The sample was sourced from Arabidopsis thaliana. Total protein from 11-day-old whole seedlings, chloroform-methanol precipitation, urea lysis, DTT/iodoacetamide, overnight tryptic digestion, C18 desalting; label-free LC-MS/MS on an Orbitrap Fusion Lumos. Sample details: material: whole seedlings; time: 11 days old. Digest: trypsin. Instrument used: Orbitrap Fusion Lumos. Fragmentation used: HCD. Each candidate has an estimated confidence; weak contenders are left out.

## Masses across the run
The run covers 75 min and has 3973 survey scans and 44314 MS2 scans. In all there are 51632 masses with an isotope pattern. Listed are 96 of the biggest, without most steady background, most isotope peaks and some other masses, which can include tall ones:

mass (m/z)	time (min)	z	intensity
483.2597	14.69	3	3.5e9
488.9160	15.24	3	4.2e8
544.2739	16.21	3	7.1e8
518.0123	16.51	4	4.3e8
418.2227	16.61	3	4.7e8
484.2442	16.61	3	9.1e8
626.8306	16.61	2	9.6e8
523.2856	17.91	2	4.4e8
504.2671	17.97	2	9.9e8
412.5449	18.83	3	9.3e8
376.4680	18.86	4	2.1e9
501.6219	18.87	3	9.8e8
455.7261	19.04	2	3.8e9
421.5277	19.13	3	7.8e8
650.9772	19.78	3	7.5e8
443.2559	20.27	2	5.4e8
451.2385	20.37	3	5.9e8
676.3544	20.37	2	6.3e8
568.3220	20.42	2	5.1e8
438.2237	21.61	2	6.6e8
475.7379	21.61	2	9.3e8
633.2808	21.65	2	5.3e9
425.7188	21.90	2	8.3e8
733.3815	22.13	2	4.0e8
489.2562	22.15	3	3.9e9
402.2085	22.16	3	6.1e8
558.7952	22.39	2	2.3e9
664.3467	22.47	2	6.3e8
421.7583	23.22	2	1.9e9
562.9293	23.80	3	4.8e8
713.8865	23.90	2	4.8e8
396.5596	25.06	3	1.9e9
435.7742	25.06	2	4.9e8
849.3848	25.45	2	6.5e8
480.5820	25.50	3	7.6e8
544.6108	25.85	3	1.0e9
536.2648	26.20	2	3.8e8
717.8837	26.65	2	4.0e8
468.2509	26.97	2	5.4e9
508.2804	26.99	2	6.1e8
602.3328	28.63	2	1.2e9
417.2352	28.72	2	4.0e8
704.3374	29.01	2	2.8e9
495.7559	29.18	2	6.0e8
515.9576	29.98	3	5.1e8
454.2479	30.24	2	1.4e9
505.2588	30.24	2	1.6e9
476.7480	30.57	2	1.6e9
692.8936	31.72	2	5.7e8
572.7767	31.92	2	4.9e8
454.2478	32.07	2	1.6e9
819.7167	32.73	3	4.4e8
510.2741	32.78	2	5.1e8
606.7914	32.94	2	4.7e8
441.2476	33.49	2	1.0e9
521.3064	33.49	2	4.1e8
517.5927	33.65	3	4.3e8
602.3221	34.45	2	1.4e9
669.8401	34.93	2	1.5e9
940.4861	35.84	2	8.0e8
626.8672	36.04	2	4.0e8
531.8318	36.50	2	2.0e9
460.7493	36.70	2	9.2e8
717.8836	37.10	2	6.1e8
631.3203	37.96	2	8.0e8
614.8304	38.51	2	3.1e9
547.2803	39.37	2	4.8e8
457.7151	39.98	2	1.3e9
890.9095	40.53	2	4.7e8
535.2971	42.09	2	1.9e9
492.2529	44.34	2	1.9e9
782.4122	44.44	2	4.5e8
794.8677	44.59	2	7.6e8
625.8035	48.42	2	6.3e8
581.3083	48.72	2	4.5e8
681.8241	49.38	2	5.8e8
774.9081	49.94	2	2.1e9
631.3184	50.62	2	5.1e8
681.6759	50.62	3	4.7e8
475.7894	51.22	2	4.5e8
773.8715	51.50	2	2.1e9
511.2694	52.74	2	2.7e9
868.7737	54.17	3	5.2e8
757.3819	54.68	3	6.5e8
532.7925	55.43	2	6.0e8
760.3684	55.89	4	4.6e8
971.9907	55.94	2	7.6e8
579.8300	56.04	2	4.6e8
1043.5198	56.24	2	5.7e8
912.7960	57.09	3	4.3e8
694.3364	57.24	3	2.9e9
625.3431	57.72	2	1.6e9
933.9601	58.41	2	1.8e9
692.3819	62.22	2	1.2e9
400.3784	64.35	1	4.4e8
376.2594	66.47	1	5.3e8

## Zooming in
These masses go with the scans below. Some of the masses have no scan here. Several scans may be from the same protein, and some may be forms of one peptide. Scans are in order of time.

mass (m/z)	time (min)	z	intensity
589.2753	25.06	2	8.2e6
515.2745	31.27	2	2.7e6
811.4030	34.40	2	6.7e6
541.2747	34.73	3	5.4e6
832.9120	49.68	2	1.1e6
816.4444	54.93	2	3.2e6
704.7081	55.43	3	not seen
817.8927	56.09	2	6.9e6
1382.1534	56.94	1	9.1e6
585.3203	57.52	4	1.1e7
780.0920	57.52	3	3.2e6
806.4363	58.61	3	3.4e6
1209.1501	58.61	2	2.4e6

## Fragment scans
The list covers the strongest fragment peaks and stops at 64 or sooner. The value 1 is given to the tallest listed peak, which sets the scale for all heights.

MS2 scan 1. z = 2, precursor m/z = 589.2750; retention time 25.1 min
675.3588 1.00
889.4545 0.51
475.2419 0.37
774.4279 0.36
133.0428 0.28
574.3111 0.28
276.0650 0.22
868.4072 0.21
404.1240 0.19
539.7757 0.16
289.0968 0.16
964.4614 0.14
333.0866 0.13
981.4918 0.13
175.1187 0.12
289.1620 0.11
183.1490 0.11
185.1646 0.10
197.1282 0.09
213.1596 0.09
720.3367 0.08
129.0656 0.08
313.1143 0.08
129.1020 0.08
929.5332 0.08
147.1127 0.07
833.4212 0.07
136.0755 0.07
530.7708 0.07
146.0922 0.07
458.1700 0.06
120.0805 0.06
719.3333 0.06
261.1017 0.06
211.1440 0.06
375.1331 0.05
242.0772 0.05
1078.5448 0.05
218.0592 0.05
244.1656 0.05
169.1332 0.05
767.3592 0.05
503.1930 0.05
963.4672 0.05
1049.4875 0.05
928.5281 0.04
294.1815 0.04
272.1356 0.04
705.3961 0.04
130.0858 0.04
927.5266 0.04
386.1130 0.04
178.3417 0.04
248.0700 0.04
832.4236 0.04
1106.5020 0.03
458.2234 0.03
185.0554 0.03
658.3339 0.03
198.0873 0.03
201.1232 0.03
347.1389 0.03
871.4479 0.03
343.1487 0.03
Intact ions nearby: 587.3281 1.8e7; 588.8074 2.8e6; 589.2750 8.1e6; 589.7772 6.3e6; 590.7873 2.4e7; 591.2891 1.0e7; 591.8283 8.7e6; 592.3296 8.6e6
Sequences that fit: {"AGC(cam)DVTVWNR": "very strong"}
Fragment annotation:
675.3588 1.00 <y5>
889.4545 0.51 <y7>
475.2419 0.37 <y3>
774.4279 0.36 <y6>
133.0428 0.28 <immonium C(cam)>
574.3111 0.28 <y4>
276.0650 0.22 <int. C(cam)D>
868.4072 0.21 <?>
404.1240 0.19 <b4>
539.7757 0.16 <?>
289.0968 0.16 <b3>
964.4614 0.14 <?>
333.0866 0.13 <int. GC(cam)D>
981.4918 0.13 <?>
175.1187 0.12 <y1>
289.1620 0.11 <y2>
183.1490 0.11 <?>
185.1646 0.10 <?>
197.1282 0.09 <?>
213.1596 0.09 <?>
720.3367 0.08 <?>
129.0656 0.08 <b2>
313.1143 0.08 <?>
129.1020 0.08 <?>
929.5332 0.08 <?>
147.1127 0.07 <?>
833.4212 0.07 <?>
136.0755 0.07 <?>
530.7708 0.07 <?>
146.0922 0.07 <?>
458.1700 0.06 <?>
120.0805 0.06 <?>
719.3333 0.06 <?>
261.1017 0.06 <a3>
211.1440 0.06 <?>
375.1331 0.05 <int. C(cam)DV>
242.0772 0.05 <?>
1078.5448 0.05 <?>
218.0592 0.05 <int. GC(cam)>
244.1656 0.05 <?>
169.1332 0.05 <?>
767.3592 0.05 <?>
503.1930 0.05 <b5>
963.4672 0.05 <?>
1049.4875 0.05 <y8>
928.5281 0.04 <?>
294.1815 0.04 <?>
272.1356 0.04 <y2-NH3>
705.3961 0.04 <?>
130.0858 0.04 <?>
927.5266 0.04 <?>
386.1130 0.04 <b4-H2O>
178.3417 0.04 <?>
248.0700 0.04 <int. C(cam)D-CO>
832.4236 0.04 <?>
1106.5020 0.03 <y9>
458.2234 0.03 <?>
185.0554 0.03 <?>
658.3339 0.03 <y5-NH3>
198.0873 0.03 <?>
201.1232 0.03 <int. VT>
347.1389 0.03 <?>
871.4479 0.03 <y7-H2O>
343.1487 0.03 <?>

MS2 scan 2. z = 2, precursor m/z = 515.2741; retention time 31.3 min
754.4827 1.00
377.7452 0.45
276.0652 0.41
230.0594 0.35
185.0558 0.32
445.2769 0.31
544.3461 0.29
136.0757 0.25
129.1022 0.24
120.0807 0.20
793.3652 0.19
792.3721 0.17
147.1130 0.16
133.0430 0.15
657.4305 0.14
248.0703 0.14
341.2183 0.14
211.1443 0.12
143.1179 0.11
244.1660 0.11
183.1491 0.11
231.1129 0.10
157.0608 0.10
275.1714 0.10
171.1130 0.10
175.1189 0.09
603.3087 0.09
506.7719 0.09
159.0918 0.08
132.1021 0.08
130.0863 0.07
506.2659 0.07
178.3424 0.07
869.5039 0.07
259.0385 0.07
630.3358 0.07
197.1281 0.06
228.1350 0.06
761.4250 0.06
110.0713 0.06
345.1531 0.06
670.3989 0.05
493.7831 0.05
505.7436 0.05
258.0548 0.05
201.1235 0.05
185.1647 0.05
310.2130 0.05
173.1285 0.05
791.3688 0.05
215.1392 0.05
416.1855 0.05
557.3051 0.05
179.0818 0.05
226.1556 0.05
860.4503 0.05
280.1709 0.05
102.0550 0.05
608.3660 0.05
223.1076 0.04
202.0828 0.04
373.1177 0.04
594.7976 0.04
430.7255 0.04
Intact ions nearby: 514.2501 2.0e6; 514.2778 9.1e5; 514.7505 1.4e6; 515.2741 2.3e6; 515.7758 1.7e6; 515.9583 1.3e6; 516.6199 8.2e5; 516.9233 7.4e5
Sequences that fit: {"C(cam)DPLVGLGAK": "very strong"}
Fragment annotation:
754.4827 1.00 <y8>
377.7452 0.45 <y8++>
276.0652 0.41 <b2>
230.0594 0.35 <?>
185.0558 0.32 <?>
445.2769 0.31 <y5>
544.3461 0.29 <y6>
136.0757 0.25 <?>
129.1022 0.24 <y1-H2O>
120.0807 0.20 <?>
793.3652 0.19 <?>
792.3721 0.17 <?>
147.1130 0.16 <y1>
133.0430 0.15 <a1>
657.4305 0.14 <y7>
248.0703 0.14 <a2>
341.2183 0.14 <?>
211.1443 0.12 <int. PL>
143.1179 0.11 <int. GL-CO>
244.1660 0.11 <?>
183.1491 0.11 <int. PL-CO>
231.1129 0.10 <?>
157.0608 0.10 <?>
275.1714 0.10 <y3>
171.1130 0.10 <int. GL>
175.1189 0.09 <?>
603.3087 0.09 <?>
506.7719 0.09 <precursor-H2O++ M+1>
159.0918 0.08 <?>
132.1021 0.08 <?>
130.0863 0.07 <y1-NH3>
506.2659 0.07 <precursor-H2O++>
178.3424 0.07 <?>
869.5039 0.07 <y9>
259.0385 0.07 <?>
630.3358 0.07 <?>
197.1281 0.06 <?>
228.1350 0.06 <int. GLG>
761.4250 0.06 <?>
110.0713 0.06 <?>
345.1531 0.06 <?>
670.3989 0.05 <?>
493.7831 0.05 <?>
505.7436 0.05 <?>
258.0548 0.05 <b2-H2O>
201.1235 0.05 <y2-NH3>
185.1647 0.05 <?>
310.2130 0.05 <int. PLV>
173.1285 0.05 <?>
791.3688 0.05 <?>
215.1392 0.05 <?>
416.1855 0.05 <?>
557.3051 0.05 <?>
179.0818 0.05 <?>
226.1556 0.05 <?>
860.4503 0.05 <?>
280.1709 0.05 <?>
102.0550 0.05 <?>
608.3660 0.05 <?>
223.1076 0.04 <?>
202.0828 0.04 <?>
373.1177 0.04 <b3>
594.7976 0.04 <?>
430.7255 0.04 <?>

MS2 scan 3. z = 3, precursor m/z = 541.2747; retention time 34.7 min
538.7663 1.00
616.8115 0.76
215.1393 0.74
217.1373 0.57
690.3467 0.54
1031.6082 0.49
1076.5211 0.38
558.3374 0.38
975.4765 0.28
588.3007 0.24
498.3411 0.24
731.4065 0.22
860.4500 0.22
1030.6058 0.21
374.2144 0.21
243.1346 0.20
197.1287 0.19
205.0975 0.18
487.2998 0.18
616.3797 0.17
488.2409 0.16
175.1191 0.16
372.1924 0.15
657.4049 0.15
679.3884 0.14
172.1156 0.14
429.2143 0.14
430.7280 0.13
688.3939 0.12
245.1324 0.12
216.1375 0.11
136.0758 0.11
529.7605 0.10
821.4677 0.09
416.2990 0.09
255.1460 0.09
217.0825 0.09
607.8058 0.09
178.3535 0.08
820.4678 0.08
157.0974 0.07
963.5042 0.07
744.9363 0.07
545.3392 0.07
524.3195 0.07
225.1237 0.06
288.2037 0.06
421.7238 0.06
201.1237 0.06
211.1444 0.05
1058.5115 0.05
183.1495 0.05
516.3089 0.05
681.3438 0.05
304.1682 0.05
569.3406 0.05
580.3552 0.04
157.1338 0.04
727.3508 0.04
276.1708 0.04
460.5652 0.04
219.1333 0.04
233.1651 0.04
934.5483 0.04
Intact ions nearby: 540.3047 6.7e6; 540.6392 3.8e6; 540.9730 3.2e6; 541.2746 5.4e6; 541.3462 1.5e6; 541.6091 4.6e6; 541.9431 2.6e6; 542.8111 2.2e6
Sequences that fit: {"EIFGVTDEDAEKLR": "very strong"}
Fragment annotation:
538.7663 1.00 <y9++>
616.8115 0.76 <y11++>
215.1393 0.74 <a2>
217.1373 0.57 <?>
690.3467 0.54 <y12++>
1031.6082 0.49 <?>
1076.5211 0.38 <y9>
558.3374 0.38 <?>
975.4765 0.28 <y8>
588.3007 0.24 <y10++>
498.3411 0.24 <?>
731.4065 0.22 <y6>
860.4500 0.22 <y7>
1030.6058 0.21 <?>
374.2144 0.21 <?>
243.1346 0.20 <b2>
197.1287 0.19 <?>
205.0975 0.18 <int. FG>
487.2998 0.18 <?>
616.3797 0.17 <y5>
488.2409 0.16 <y8++>
175.1191 0.16 <y1>
372.1924 0.15 <b3-H2O>
657.4049 0.15 <?>
679.3884 0.14 <?>
172.1156 0.14 <?>
429.2143 0.14 <b4-H2O>
430.7280 0.13 <y7++>
688.3939 0.12 <?>
245.1324 0.12 <?>
216.1375 0.11 <?>
136.0758 0.11 <?>
529.7605 0.10 <y9-H2O++>
821.4677 0.09 <?>
416.2990 0.09 <y3>
255.1460 0.09 <?>
217.0825 0.09 <int. TD>
607.8058 0.09 <y11-H2O++>
178.3535 0.08 <?>
820.4678 0.08 <?>
157.0974 0.07 <int. GV>
963.5042 0.07 <?>
744.9363 0.07 <?>
545.3392 0.07 <y4>
524.3195 0.07 <?>
225.1237 0.06 <b2-H2O>
288.2037 0.06 <y2>
421.7238 0.06 <y7-H2O++>
201.1237 0.06 <int. VT>
211.1444 0.05 <?>
1058.5115 0.05 <y9-H2O>
183.1495 0.05 <?>
516.3089 0.05 <?>
681.3438 0.05 <y12-H2O++>
304.1682 0.05 <int. FGV>
569.3406 0.05 <?>
580.3552 0.04 <?>
157.1338 0.04 <?>
727.3508 0.04 <?>
276.1708 0.04 <?>
460.5652 0.04 <y12+++>
219.1333 0.04 <?>
233.1651 0.04 <?>
934.5483 0.04 <?>
Probable second peptide in the scan: MIESKPLYVAIAQR [z=3] - b2 245.13, y3 374.21, y4 487.30, y5 558.34, y6 657.40, y7 820.47, y9 1030.61

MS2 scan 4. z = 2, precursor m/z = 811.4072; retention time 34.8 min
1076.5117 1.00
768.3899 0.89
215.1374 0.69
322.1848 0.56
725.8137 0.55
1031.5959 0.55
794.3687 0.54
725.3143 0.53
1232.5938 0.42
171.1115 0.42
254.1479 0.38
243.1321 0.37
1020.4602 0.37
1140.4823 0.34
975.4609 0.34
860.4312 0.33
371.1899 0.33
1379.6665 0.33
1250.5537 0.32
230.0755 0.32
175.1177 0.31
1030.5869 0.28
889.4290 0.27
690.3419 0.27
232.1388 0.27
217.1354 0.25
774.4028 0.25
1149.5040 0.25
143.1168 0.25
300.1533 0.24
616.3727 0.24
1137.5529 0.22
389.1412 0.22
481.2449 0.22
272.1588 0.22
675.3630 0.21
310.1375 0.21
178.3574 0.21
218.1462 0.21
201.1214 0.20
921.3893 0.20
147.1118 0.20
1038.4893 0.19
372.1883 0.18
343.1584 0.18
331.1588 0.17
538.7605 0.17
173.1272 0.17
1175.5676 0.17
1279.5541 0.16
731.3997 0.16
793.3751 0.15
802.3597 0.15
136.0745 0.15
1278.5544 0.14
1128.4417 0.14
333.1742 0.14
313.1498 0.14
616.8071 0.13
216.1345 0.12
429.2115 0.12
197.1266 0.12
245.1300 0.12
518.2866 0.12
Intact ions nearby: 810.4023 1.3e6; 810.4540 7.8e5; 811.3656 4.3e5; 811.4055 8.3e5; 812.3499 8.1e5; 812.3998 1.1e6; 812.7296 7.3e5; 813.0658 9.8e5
The same neutral mass as scan 3, at another charge and at about the same time. The peaks in common include that scan's y5, y6, y7, y8, y9, y9++, y11++ and y12++.
Sequences that fit: {"EIFGVTDEDAEKLR": "very strong"}
Fragment annotation:
1076.5117 1.00 <y9>
768.3899 0.89 <?>
215.1374 0.69 <a2>
322.1848 0.56 <?>
725.8137 0.55 <?>
1031.5959 0.55 <?>
794.3687 0.54 <?>
725.3143 0.53 <?>
1232.5938 0.42 <y11>
171.1115 0.42 <?>
254.1479 0.38 <?>
243.1321 0.37 <b2>
1020.4602 0.37 <?>
1140.4823 0.34 <?>
975.4609 0.34 <y8>
860.4312 0.33 <y7>
371.1899 0.33 <?>
1379.6665 0.33 <y12>
1250.5537 0.32 <?>
230.0755 0.32 <?>
175.1177 0.31 <y1>
1030.5869 0.28 <?>
889.4290 0.27 <?>
690.3419 0.27 <y12++>
232.1388 0.27 <?>
217.1354 0.25 <?>
774.4028 0.25 <?>
1149.5040 0.25 <?>
143.1168 0.25 <?>
300.1533 0.24 <?>
616.3727 0.24 <y5>
1137.5529 0.22 <?>
389.1412 0.22 <?>
481.2449 0.22 <?>
272.1588 0.22 <?>
675.3630 0.21 <?>
310.1375 0.21 <?>
178.3574 0.21 <?>
218.1462 0.21 <?>
201.1214 0.20 <?>
921.3893 0.20 <?>
147.1118 0.20 <?>
1038.4893 0.19 <?>
372.1883 0.18 <b3-H2O>
343.1584 0.18 <?>
331.1588 0.17 <?>
538.7605 0.17 <y9++>
173.1272 0.17 <?>
1175.5676 0.17 <y10>
1279.5541 0.16 <?>
731.3997 0.16 <y6>
793.3751 0.15 <?>
802.3597 0.15 <?>
136.0745 0.15 <?>
1278.5544 0.14 <?>
1128.4417 0.14 <?>
333.1742 0.14 <?>
313.1498 0.14 <?>
616.8071 0.13 <y11++>
216.1345 0.12 <?>
429.2115 0.12 <b4-H2O>
197.1266 0.12 <?>
245.1300 0.12 <?>
518.2866 0.12 <?>

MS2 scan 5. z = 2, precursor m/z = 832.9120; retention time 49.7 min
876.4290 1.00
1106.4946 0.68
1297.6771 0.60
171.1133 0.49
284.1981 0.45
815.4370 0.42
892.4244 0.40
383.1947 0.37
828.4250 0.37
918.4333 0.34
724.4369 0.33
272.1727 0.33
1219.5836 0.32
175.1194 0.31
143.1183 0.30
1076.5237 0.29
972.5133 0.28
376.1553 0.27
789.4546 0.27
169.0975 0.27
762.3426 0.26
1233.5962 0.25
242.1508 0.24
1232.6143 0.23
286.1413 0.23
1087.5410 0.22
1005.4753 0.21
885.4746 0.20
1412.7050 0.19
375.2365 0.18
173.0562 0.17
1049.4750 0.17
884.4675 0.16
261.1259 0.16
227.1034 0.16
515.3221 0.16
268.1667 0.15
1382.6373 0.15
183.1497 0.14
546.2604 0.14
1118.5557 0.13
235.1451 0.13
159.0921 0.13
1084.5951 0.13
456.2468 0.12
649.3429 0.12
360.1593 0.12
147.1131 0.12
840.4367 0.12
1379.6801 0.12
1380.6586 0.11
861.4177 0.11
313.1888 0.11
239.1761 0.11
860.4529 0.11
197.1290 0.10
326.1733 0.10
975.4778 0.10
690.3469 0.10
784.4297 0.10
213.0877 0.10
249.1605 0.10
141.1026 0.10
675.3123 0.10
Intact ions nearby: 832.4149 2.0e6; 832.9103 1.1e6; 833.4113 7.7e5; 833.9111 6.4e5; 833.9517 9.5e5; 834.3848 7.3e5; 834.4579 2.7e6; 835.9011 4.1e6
Sequences that fit: {"AVLM(ox)DLEPGTMDSLR selected as M+1": "strong"}
Fragment annotation:
876.4290 1.00 <y8>
1106.4946 0.68 <?>
1297.6771 0.60 <?>
171.1133 0.49 <b2>
284.1981 0.45 <b3>
815.4370 0.42 <?>
892.4244 0.40 <?>
383.1947 0.37 <?>
828.4250 0.37 <?>
918.4333 0.34 <?>
724.4369 0.33 <?>
272.1727 0.33 <?>
1219.5836 0.32 <?>
175.1194 0.31 <y1>
143.1183 0.30 <a2>
1076.5237 0.29 <?>
972.5133 0.28 <?>
376.1553 0.27 <int. LM(ox)D>
789.4546 0.27 <?>
169.0975 0.27 <?>
762.3426 0.26 <y7-NH3>
1233.5962 0.25 <?>
242.1508 0.24 <?>
1232.6143 0.23 <?>
286.1413 0.23 <?>
1087.5410 0.22 <?>
1005.4753 0.21 <y9>
885.4746 0.20 <?>
1412.7050 0.19 <?>
375.2365 0.18 <y3>
173.0562 0.17 <?>
1049.4750 0.17 <?>
884.4675 0.16 <?>
261.1259 0.16 <?>
227.1034 0.16 <?>
515.3221 0.16 <?>
268.1667 0.15 <?>
1382.6373 0.15 <?>
183.1497 0.14 <?>
546.2604 0.14 <b5>
1118.5557 0.13 <y10>
235.1451 0.13 <?>
159.0921 0.13 <?>
1084.5951 0.13 <?>
456.2468 0.12 <?>
649.3429 0.12 <?>
360.1593 0.12 <?>
147.1131 0.12 <?>
840.4367 0.12 <?>
1379.6801 0.12 <?>
1380.6586 0.11 <?>
861.4177 0.11 <?>
313.1888 0.11 <?>
239.1761 0.11 <?>
860.4529 0.11 <?>
197.1290 0.10 <?>
326.1733 0.10 <?>
975.4778 0.10 <?>
690.3469 0.10 <?>
784.4297 0.10 <?>
213.0877 0.10 <?>
249.1605 0.10 <?>
141.1026 0.10 <?>
675.3123 0.10 <?>

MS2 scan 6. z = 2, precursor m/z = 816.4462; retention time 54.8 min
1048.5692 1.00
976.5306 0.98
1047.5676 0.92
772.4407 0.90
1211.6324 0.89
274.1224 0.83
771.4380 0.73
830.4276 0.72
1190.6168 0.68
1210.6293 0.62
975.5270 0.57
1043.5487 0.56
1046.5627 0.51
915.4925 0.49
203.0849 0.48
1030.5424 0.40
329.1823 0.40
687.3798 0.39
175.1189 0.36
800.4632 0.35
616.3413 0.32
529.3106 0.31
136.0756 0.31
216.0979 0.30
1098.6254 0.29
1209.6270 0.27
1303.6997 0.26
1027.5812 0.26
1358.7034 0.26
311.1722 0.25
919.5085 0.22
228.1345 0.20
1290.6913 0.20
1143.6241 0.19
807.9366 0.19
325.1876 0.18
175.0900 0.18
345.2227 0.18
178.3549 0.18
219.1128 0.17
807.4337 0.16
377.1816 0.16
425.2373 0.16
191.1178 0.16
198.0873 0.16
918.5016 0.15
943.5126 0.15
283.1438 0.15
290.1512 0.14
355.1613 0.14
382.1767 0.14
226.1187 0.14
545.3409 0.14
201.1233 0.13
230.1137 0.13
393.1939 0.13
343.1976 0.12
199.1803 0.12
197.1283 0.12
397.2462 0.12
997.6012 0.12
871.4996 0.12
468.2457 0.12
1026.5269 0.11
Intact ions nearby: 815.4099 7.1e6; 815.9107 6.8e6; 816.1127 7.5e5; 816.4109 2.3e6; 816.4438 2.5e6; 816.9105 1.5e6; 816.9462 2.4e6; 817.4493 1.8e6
Sequences that fit: {"QSLLFQDLASPVSAR": "very strong"}
Fragment annotation:
1048.5692 1.00 <?>
976.5306 0.98 <?>
1047.5676 0.92 <?>
772.4407 0.90 <?>
1211.6324 0.89 <?>
274.1224 0.83 <?>
771.4380 0.73 <?>
830.4276 0.72 <?>
1190.6168 0.68 <y11>
1210.6293 0.62 <?>
975.5270 0.57 <?>
1043.5487 0.56 <y10>
1046.5627 0.51 <?>
915.4925 0.49 <y9>
203.0849 0.48 <?>
1030.5424 0.40 <?>
329.1823 0.40 <b3>
687.3798 0.39 <y7>
175.1189 0.36 <y1>
800.4632 0.35 <y8>
616.3413 0.32 <y6>
529.3106 0.31 <y5>
136.0756 0.31 <?>
216.0979 0.30 <b2>
1098.6254 0.29 <?>
1209.6270 0.27 <?>
1303.6997 0.26 <y12>
1027.5812 0.26 <?>
1358.7034 0.26 <?>
311.1722 0.25 <b3-H2O>
919.5085 0.22 <?>
228.1345 0.20 <?>
1290.6913 0.20 <?>
1143.6241 0.19 <?>
807.9366 0.19 <precursor-H2O++ M+1>
325.1876 0.18 <?>
175.0900 0.18 <?>
345.2227 0.18 <?>
178.3549 0.18 <?>
219.1128 0.17 <?>
807.4337 0.16 <precursor-H2O++>
377.1816 0.16 <?>
425.2373 0.16 <b4-NH3>
191.1178 0.16 <?>
198.0873 0.16 <b2-H2O>
918.5016 0.15 <?>
943.5126 0.15 <?>
283.1438 0.15 <?>
290.1512 0.14 <?>
355.1613 0.14 <?>
382.1767 0.14 <?>
226.1187 0.14 <?>
545.3409 0.14 <?>
201.1233 0.13 <?>
230.1137 0.13 <?>
393.1939 0.13 <?>
343.1976 0.12 <?>
199.1803 0.12 <?>
197.1283 0.12 <?>
397.2462 0.12 <?>
997.6012 0.12 <?>
871.4996 0.12 <?>
468.2457 0.12 <?>
1026.5269 0.11 <y10-NH3>

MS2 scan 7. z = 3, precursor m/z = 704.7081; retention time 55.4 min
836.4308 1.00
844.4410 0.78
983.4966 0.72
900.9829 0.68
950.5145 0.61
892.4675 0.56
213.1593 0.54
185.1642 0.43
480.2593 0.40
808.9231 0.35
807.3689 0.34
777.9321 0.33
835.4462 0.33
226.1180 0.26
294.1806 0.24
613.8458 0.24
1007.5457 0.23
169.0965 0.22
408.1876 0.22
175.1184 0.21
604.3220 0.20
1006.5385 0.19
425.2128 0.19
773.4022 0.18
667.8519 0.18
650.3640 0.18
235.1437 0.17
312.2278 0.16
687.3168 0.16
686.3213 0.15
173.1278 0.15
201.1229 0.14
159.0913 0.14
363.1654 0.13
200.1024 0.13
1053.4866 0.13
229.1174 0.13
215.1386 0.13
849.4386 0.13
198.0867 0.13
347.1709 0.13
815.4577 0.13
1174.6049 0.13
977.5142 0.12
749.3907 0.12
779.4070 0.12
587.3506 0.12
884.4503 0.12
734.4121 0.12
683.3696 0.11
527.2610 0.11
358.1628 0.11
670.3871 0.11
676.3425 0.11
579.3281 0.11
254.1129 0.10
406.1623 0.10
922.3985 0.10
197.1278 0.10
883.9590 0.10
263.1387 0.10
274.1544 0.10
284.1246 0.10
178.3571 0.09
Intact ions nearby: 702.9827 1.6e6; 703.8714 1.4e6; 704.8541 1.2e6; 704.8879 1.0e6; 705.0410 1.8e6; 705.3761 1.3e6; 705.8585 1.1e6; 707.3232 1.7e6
Sequences that fit: {"ASGLNDSQIPEILNEISRR": "very strong"}
Fragment annotation:
836.4308 1.00 <?>
844.4410 0.78 <?>
983.4966 0.72 <?>
900.9829 0.68 <?>
950.5145 0.61 <?>
892.4675 0.56 <y15++>
213.1593 0.54 <?>
185.1642 0.43 <?>
480.2593 0.40 <?>
808.9231 0.35 <?>
807.3689 0.34 <?>
777.9321 0.33 <y13++>
835.4462 0.33 <y14++>
226.1180 0.26 <?>
294.1806 0.24 <?>
613.8458 0.24 <y10++>
1007.5457 0.23 <?>
169.0965 0.22 <?>
408.1876 0.22 <?>
175.1184 0.21 <y1>
604.3220 0.20 <?>
1006.5385 0.19 <?>
425.2128 0.19 <b5-H2O>
773.4022 0.18 <?>
667.8519 0.18 <?>
650.3640 0.18 <?>
235.1437 0.17 <?>
312.2278 0.16 <?>
687.3168 0.16 <?>
686.3213 0.15 <?>
173.1278 0.15 <?>
201.1229 0.14 <?>
159.0913 0.14 <?>
363.1654 0.13 <?>
200.1024 0.13 <?>
1053.4866 0.13 <?>
229.1174 0.13 <?>
215.1386 0.13 <?>
849.4386 0.13 <?>
198.0867 0.13 <b3-H2O>
347.1709 0.13 <?>
815.4577 0.13 <?>
1174.6049 0.13 <?>
977.5142 0.12 <y17++>
749.3907 0.12 <?>
779.4070 0.12 <?>
587.3506 0.12 <?>
884.4503 0.12 <?>
734.4121 0.12 <y12++>
683.3696 0.11 <?>
527.2610 0.11 <?>
358.1628 0.11 <?>
670.3871 0.11 <y11++>
676.3425 0.11 <?>
579.3281 0.11 <?>
254.1129 0.10 <?>
406.1623 0.10 <?>
922.3985 0.10 <?>
197.1278 0.10 <?>
883.9590 0.10 <y15-NH3++>
263.1387 0.10 <?>
274.1544 0.10 <?>
284.1246 0.10 <?>
178.3571 0.09 <?>

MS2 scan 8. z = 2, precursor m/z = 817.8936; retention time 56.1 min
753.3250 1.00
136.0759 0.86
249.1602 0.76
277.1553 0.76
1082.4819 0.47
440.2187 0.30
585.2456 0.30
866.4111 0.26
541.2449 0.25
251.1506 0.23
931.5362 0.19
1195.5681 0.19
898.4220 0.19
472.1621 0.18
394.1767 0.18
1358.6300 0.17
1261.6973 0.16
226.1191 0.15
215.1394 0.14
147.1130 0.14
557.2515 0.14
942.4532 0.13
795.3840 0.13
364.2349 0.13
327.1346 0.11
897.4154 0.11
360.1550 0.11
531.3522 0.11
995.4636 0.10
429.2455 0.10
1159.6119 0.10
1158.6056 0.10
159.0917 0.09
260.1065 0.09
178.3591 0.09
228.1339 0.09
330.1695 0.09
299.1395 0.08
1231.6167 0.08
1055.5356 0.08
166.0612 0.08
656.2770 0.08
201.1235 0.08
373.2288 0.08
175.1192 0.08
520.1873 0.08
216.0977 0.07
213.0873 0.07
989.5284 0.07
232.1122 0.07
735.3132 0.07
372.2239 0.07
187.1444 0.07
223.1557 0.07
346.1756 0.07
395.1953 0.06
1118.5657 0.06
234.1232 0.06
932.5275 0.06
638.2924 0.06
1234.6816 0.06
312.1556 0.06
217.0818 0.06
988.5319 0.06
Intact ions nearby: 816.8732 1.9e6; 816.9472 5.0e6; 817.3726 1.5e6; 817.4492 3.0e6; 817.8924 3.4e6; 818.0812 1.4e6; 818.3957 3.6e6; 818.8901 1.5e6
Sequences that fit: {"IYYLSELPDFC(cam)SK": "very strong"}
Fragment annotation:
753.3250 1.00 <y6>
136.0759 0.86 <immonium Y>
249.1602 0.76 <a2>
277.1553 0.76 <b2>
1082.4819 0.47 <y9>
440.2187 0.30 <b3>
585.2456 0.30 <?>
866.4111 0.26 <y7>
541.2449 0.25 <y4>
251.1506 0.23 <?>
931.5362 0.19 <?>
1195.5681 0.19 <y10>
898.4220 0.19 <?>
472.1621 0.18 <?>
394.1767 0.18 <y3>
1358.6300 0.17 <y11>
1261.6973 0.16 <?>
226.1191 0.15 <?>
215.1394 0.14 <?>
147.1130 0.14 <y1>
557.2515 0.14 <?>
942.4532 0.13 <?>
795.3840 0.13 <?>
364.2349 0.13 <?>
327.1346 0.11 <int. YY>
897.4154 0.11 <?>
360.1550 0.11 <int. PDF>
531.3522 0.11 <?>
995.4636 0.10 <?>
429.2455 0.10 <?>
1159.6119 0.10 <?>
1158.6056 0.10 <?>
159.0917 0.09 <?>
260.1065 0.09 <?>
178.3591 0.09 <?>
228.1339 0.09 <?>
330.1695 0.09 <int. LSE>
299.1395 0.08 <int. YY-CO>
1231.6167 0.08 <?>
1055.5356 0.08 <?>
166.0612 0.08 <?>
656.2770 0.08 <y5>
201.1235 0.08 <int. LS>
373.2288 0.08 <?>
175.1192 0.08 <?>
520.1873 0.08 <int. PDFC(cam)>
216.0977 0.07 <?>
213.0873 0.07 <int. PD>
989.5284 0.07 <?>
232.1122 0.07 <?>
735.3132 0.07 <y6-H2O>
372.2239 0.07 <?>
187.1444 0.07 <?>
223.1557 0.07 <?>
346.1756 0.07 <?>
395.1953 0.06 <?>
1118.5657 0.06 <?>
234.1232 0.06 <?>
932.5275 0.06 <?>
638.2924 0.06 <?>
1234.6816 0.06 <?>
312.1556 0.06 <int. LSE-H2O>
217.0818 0.06 <int. SE>
988.5319 0.06 <?>

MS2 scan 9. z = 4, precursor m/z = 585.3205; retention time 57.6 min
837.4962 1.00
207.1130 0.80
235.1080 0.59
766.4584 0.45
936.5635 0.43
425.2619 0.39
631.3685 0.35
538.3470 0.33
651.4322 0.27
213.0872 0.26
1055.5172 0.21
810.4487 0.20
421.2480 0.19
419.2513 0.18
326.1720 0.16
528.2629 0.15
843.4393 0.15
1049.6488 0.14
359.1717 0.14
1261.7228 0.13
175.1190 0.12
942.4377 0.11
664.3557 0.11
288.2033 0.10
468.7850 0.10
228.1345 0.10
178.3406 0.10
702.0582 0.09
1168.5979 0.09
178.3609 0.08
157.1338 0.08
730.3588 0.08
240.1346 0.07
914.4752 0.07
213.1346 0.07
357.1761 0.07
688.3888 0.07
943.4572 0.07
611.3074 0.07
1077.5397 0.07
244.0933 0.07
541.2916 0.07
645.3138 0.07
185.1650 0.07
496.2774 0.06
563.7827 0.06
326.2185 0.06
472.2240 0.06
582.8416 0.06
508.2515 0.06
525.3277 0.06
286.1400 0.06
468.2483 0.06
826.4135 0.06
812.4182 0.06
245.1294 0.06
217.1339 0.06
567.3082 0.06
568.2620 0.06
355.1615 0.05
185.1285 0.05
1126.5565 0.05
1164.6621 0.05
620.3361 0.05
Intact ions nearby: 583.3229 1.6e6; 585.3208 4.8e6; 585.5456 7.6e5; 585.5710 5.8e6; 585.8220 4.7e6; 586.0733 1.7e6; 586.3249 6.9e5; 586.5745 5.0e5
Sequences that fit: {"YALNEKPFNPDLVADLIHLR": "very strong"}
Fragment annotation:
837.4962 1.00 <y7>
207.1130 0.80 <a2>
235.1080 0.59 <b2>
766.4584 0.45 <y6>
936.5635 0.43 <y8>
425.2619 0.39 <y3>
631.3685 0.35 <y11++>
538.3470 0.33 <y4>
651.4322 0.27 <y5>
213.0872 0.26 <int. PD>
1055.5172 0.21 <?>
810.4487 0.20 <y14++>
421.2480 0.19 <y11+++>
419.2513 0.18 <y7++>
326.1720 0.16 <int. PDL>
528.2629 0.15 <?>
843.4393 0.15 <?>
1049.6488 0.14 <y9>
359.1717 0.14 <int. PFN>
1261.7228 0.13 <y11>
175.1190 0.12 <y1>
942.4377 0.11 <?>
664.3557 0.11 <?>
288.2033 0.10 <y2>
468.7850 0.10 <y8++>
228.1345 0.10 <int. LN>
178.3406 0.10 <?>
702.0582 0.09 <y18+++>
1168.5979 0.09 <?>
178.3609 0.08 <?>
157.1338 0.08 <int. AL-CO>
730.3588 0.08 <?>
240.1346 0.07 <?>
914.4752 0.07 <?>
213.1346 0.07 <y3++>
357.1761 0.07 <int. LNE>
688.3888 0.07 <y12++>
943.4572 0.07 <?>
611.3074 0.07 <int. PDLVAD>
1077.5397 0.07 <b9>
244.0933 0.07 <int. NE>
541.2916 0.07 <?>
645.3138 0.07 <b11++>
185.1650 0.07 <?>
496.2774 0.06 <int. PDLVA>
563.7827 0.06 <?>
326.2185 0.06 <y5++>
472.2240 0.06 <?>
582.8416 0.06 <y10++>
508.2515 0.06 <?>
525.3277 0.06 <y9++>
286.1400 0.06 <int. VAD>
468.2483 0.06 <?>
826.4135 0.06 <?>
812.4182 0.06 <?>
245.1294 0.06 <int. PF>
217.1339 0.06 <int. PF-CO>
567.3082 0.06 <?>
568.2620 0.06 <?>
355.1615 0.05 <?>
185.1285 0.05 <int. AL>
1126.5565 0.05 <?>
1164.6621 0.05 <?>
620.3361 0.05 <?>

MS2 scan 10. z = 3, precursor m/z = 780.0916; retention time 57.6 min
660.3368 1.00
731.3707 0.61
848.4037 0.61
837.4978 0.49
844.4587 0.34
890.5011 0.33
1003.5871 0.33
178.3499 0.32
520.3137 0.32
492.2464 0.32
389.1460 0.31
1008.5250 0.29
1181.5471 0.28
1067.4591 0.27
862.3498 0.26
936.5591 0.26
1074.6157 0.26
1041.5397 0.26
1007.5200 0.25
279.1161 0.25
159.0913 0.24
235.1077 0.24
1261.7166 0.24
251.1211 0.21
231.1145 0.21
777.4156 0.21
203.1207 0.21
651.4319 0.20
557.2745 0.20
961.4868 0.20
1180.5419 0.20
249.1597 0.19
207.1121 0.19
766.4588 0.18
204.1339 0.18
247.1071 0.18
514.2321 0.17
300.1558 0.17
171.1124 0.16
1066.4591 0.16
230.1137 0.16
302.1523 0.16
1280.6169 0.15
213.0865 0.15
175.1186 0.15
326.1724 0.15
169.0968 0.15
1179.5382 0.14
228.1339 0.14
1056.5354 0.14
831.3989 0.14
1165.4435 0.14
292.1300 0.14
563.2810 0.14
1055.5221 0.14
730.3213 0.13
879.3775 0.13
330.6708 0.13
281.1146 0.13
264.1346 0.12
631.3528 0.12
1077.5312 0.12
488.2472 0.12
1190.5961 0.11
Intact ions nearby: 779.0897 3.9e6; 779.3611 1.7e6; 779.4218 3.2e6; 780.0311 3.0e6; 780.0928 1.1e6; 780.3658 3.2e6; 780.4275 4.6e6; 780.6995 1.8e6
The same neutral mass as scan 9, in a different charge state and at about the same time. The peaks in common include that scan's b2, b9, y1, y5, y6, y7, y8 and y11.
Sequences that fit: {"YALNEKPFNPDLVADLIHLR": "strong"}
Fragment annotation:
660.3368 1.00 <?>
731.3707 0.61 <?>
848.4037 0.61 <?>
837.4978 0.49 <y7>
844.4587 0.34 <?>
890.5011 0.33 <?>
1003.5871 0.33 <?>
178.3499 0.32 <?>
520.3137 0.32 <?>
492.2464 0.32 <?>
389.1460 0.31 <?>
1008.5250 0.29 <?>
1181.5471 0.28 <?>
1067.4591 0.27 <?>
862.3498 0.26 <?>
936.5591 0.26 <y8>
1074.6157 0.26 <?>
1041.5397 0.26 <?>
1007.5200 0.25 <?>
279.1161 0.25 <?>
159.0913 0.24 <?>
235.1077 0.24 <b2>
1261.7166 0.24 <y11>
251.1211 0.21 <?>
231.1145 0.21 <?>
777.4156 0.21 <?>
203.1207 0.21 <?>
651.4319 0.20 <y5>
557.2745 0.20 <?>
961.4868 0.20 <?>
1180.5419 0.20 <?>
249.1597 0.19 <?>
207.1121 0.19 <a2>
766.4588 0.18 <y6>
204.1339 0.18 <?>
247.1071 0.18 <?>
514.2321 0.17 <?>
300.1558 0.17 <?>
171.1124 0.16 <?>
1066.4591 0.16 <?>
230.1137 0.16 <?>
302.1523 0.16 <?>
1280.6169 0.15 <?>
213.0865 0.15 <?>
175.1186 0.15 <y1>
326.1724 0.15 <?>
169.0968 0.15 <?>
1179.5382 0.14 <?>
228.1339 0.14 <?>
1056.5354 0.14 <?>
831.3989 0.14 <?>
1165.4435 0.14 <?>
292.1300 0.14 <?>
563.2810 0.14 <?>
1055.5221 0.14 <?>
730.3213 0.13 <?>
879.3775 0.13 <?>
330.6708 0.13 <?>
281.1146 0.13 <?>
264.1346 0.12 <?>
631.3528 0.12 <?>
1077.5312 0.12 <b9>
488.2472 0.12 <?>
1190.5961 0.11 <?>

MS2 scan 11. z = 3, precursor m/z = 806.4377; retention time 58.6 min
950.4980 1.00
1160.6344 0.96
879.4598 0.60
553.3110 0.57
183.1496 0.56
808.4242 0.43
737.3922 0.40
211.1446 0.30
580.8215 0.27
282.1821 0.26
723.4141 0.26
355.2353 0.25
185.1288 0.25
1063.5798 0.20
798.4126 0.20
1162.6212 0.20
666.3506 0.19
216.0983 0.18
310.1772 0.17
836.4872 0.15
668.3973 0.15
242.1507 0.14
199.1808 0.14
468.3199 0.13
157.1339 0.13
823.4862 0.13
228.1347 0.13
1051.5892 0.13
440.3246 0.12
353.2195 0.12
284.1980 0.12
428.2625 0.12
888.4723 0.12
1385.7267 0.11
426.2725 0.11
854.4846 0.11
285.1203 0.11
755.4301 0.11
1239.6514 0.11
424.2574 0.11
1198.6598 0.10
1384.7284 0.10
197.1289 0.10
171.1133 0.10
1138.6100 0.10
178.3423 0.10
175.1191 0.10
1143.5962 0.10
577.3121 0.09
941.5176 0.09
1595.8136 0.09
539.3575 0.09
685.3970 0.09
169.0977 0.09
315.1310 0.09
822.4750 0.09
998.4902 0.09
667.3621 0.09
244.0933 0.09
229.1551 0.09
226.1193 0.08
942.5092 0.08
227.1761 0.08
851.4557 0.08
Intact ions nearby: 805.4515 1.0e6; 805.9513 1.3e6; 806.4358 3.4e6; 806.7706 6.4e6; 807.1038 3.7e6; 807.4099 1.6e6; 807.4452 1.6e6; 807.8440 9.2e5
Sequences that fit: {"LALGLAESVSQSTPIAAAANELYK": "very strong"}
Fragment annotation:
950.4980 1.00 <y9>
1160.6344 0.96 <y11>
879.4598 0.60 <y8>
553.3110 0.57 <?>
183.1496 0.56 <int. PI-CO>
808.4242 0.43 <y7>
737.3922 0.40 <y6>
211.1446 0.30 <int. PI>
580.8215 0.27 <y11++>
282.1821 0.26 <int. PIA>
723.4141 0.26 <?>
355.2353 0.25 <b4>
185.1288 0.25 <b2>
1063.5798 0.20 <y10>
798.4126 0.20 <?>
1162.6212 0.20 <?>
666.3506 0.19 <y5>
216.0983 0.18 <int. SQ>
310.1772 0.17 <y2>
836.4872 0.15 <b9-H2O>
668.3973 0.15 <b7>
242.1507 0.14 <int. ALG>
199.1808 0.14 <?>
468.3199 0.13 <b5>
157.1339 0.13 <a2>
823.4862 0.13 <?>
228.1347 0.13 <?>
1051.5892 0.13 <b11-H2O>
440.3246 0.12 <a5>
353.2195 0.12 <int. PIAA>
284.1980 0.12 <int. LGL>
428.2625 0.12 <?>
888.4723 0.12 <?>
1385.7267 0.11 <?>
426.2725 0.11 <?>
854.4846 0.11 <?>
285.1203 0.11 <?>
755.4301 0.11 <b8>
1239.6514 0.11 <b13-H2O>
424.2574 0.11 <int. PIAAA>
1198.6598 0.10 <?>
1384.7284 0.10 <?>
197.1289 0.10 <?>
171.1133 0.10 <int. LG>
1138.6100 0.10 <b12-H2O>
178.3423 0.10 <?>
175.1191 0.10 <?>
1143.5962 0.10 <?>
577.3121 0.09 <?>
941.5176 0.09 <?>
1595.8136 0.09 <?>
539.3575 0.09 <b6>
685.3970 0.09 <?>
169.0977 0.09 <?>
315.1310 0.09 <int. ANE>
822.4750 0.09 <?>
998.4902 0.09 <?>
667.3621 0.09 <?>
244.0933 0.09 <int. NE>
229.1551 0.09 <?>
226.1193 0.08 <?>
942.5092 0.08 <?>
227.1761 0.08 <?>
851.4557 0.08 <?>

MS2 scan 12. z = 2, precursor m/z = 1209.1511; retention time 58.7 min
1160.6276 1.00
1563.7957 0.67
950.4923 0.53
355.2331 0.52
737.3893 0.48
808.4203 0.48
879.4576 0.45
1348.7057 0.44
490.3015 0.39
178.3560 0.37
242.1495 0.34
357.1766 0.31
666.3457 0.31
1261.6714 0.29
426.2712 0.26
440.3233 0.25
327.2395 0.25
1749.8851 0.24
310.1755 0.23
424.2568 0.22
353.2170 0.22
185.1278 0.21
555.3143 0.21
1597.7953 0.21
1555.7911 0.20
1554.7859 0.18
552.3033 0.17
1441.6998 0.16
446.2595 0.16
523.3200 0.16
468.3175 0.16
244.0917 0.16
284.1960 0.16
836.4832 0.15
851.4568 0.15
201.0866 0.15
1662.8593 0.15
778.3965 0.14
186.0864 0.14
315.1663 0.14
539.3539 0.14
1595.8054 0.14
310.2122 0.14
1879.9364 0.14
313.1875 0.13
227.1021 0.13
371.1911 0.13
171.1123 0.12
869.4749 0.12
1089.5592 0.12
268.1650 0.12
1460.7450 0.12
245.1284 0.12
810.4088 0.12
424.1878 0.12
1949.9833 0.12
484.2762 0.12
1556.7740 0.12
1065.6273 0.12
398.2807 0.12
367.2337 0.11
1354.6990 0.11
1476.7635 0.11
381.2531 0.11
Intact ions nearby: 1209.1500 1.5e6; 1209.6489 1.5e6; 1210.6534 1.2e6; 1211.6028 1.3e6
Same neutral mass as scan 11, in a different charge state and at about the same time. Recurring here: scan 11's b6, y2, y5, y6, y7, y8, y9 and y11.
Sequences that fit: {"LALGLAESVSQSTPIAAAANELYK": "very strong"}
Fragment annotation:
1160.6276 1.00 <y11>
1563.7957 0.67 <y15>
950.4923 0.53 <y9>
355.2331 0.52 <b4>
737.3893 0.48 <y6>
808.4203 0.48 <y7>
879.4576 0.45 <y8>
1348.7057 0.44 <y13>
490.3015 0.39 <?>
178.3560 0.37 <?>
242.1495 0.34 <int. ALG>
357.1766 0.31 <int. NEL>
666.3457 0.31 <y5>
1261.6714 0.29 <y12>
426.2712 0.26 <?>
440.3233 0.25 <a5>
327.2395 0.25 <a4>
1749.8851 0.24 <y17>
310.1755 0.23 <y2>
424.2568 0.22 <int. PIAAA>
353.2170 0.22 <int. PIAA>
185.1278 0.21 <b2>
555.3143 0.21 <?>
1597.7953 0.21 <?>
1555.7911 0.20 <?>
1554.7859 0.18 <?>
552.3033 0.17 <y4>
1441.6998 0.16 <?>
446.2595 0.16 <?>
523.3200 0.16 <?>
468.3175 0.16 <b5>
244.0917 0.16 <int. NE>
284.1960 0.16 <int. LGL>
836.4832 0.15 <b9-H2O>
851.4568 0.15 <?>
201.0866 0.15 <int. AE>
1662.8593 0.15 <y16>
778.3965 0.14 <?>
186.0864 0.14 <int. AN>
315.1663 0.14 <int. VSQ>
539.3539 0.14 <b6>
1595.8054 0.14 <?>
310.2122 0.14 <?>
1879.9364 0.14 <?>
313.1875 0.13 <?>
227.1021 0.13 <?>
371.1911 0.13 <int. GLAE>
171.1123 0.12 <int. LG>
869.4749 0.12 <?>
1089.5592 0.12 <?>
268.1650 0.12 <?>
1460.7450 0.12 <?>
245.1284 0.12 <?>
810.4088 0.12 <?>
424.1878 0.12 <?>
1949.9833 0.12 <y19>
484.2762 0.12 <?>
1556.7740 0.12 <?>
1065.6273 0.12 <?>
398.2807 0.12 <?>
367.2337 0.11 <?>
1354.6990 0.11 <?>
1476.7635 0.11 <y14>
381.2531 0.11 <?>

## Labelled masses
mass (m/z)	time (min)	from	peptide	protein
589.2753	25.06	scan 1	AGC(cam)DVTVWNR	GLYR2
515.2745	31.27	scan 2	C(cam)DPLVGLGAK	GLYR2
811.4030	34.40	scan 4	EIFGVTDEDAEKLR	MAH20.10
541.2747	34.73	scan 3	EIFGVTDEDAEKLR	MAH20.10
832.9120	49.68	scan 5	AVLM(ox)DLEPGTMDSLR selected as M+1	TUBB3 (or a close relative)
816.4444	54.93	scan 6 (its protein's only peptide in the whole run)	QSLLFQDLASPVSAR	NUP35 (rests on one peptide)
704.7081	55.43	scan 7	ASGLNDSQIPEILNEISRR	MAH20.10
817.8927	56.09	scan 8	IYYLSELPDFC(cam)SK	MAH20.10
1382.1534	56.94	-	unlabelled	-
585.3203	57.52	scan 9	YALNEKPFNPDLVADLIHLR	MAH20.10
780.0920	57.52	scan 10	YALNEKPFNPDLVADLIHLR	MAH20.10
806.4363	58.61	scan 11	LALGLAESVSQSTPIAAAANELYK	GLYR2
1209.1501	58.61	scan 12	LALGLAESVSQSTPIAAAANELYK	GLYR2

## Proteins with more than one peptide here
- Scans 1, 2, 11 and 12: 3 peptides of Glyoxylate/succinic semialdehyde reductase 2, chloroplastic (GLYR2, F4I907). These scans cover residues 88-97, 102-111 and 308-331 of its 358 residues.
- Scans 3, 4, 7, 8, 9 and 10: 4 peptides of Ribosomal RNA small subunit methyltransferase J (MAH20.10, Q93VT6). These scans cover residues 198-217, 219-237, 270-282 and 290-303 of its 346 residues.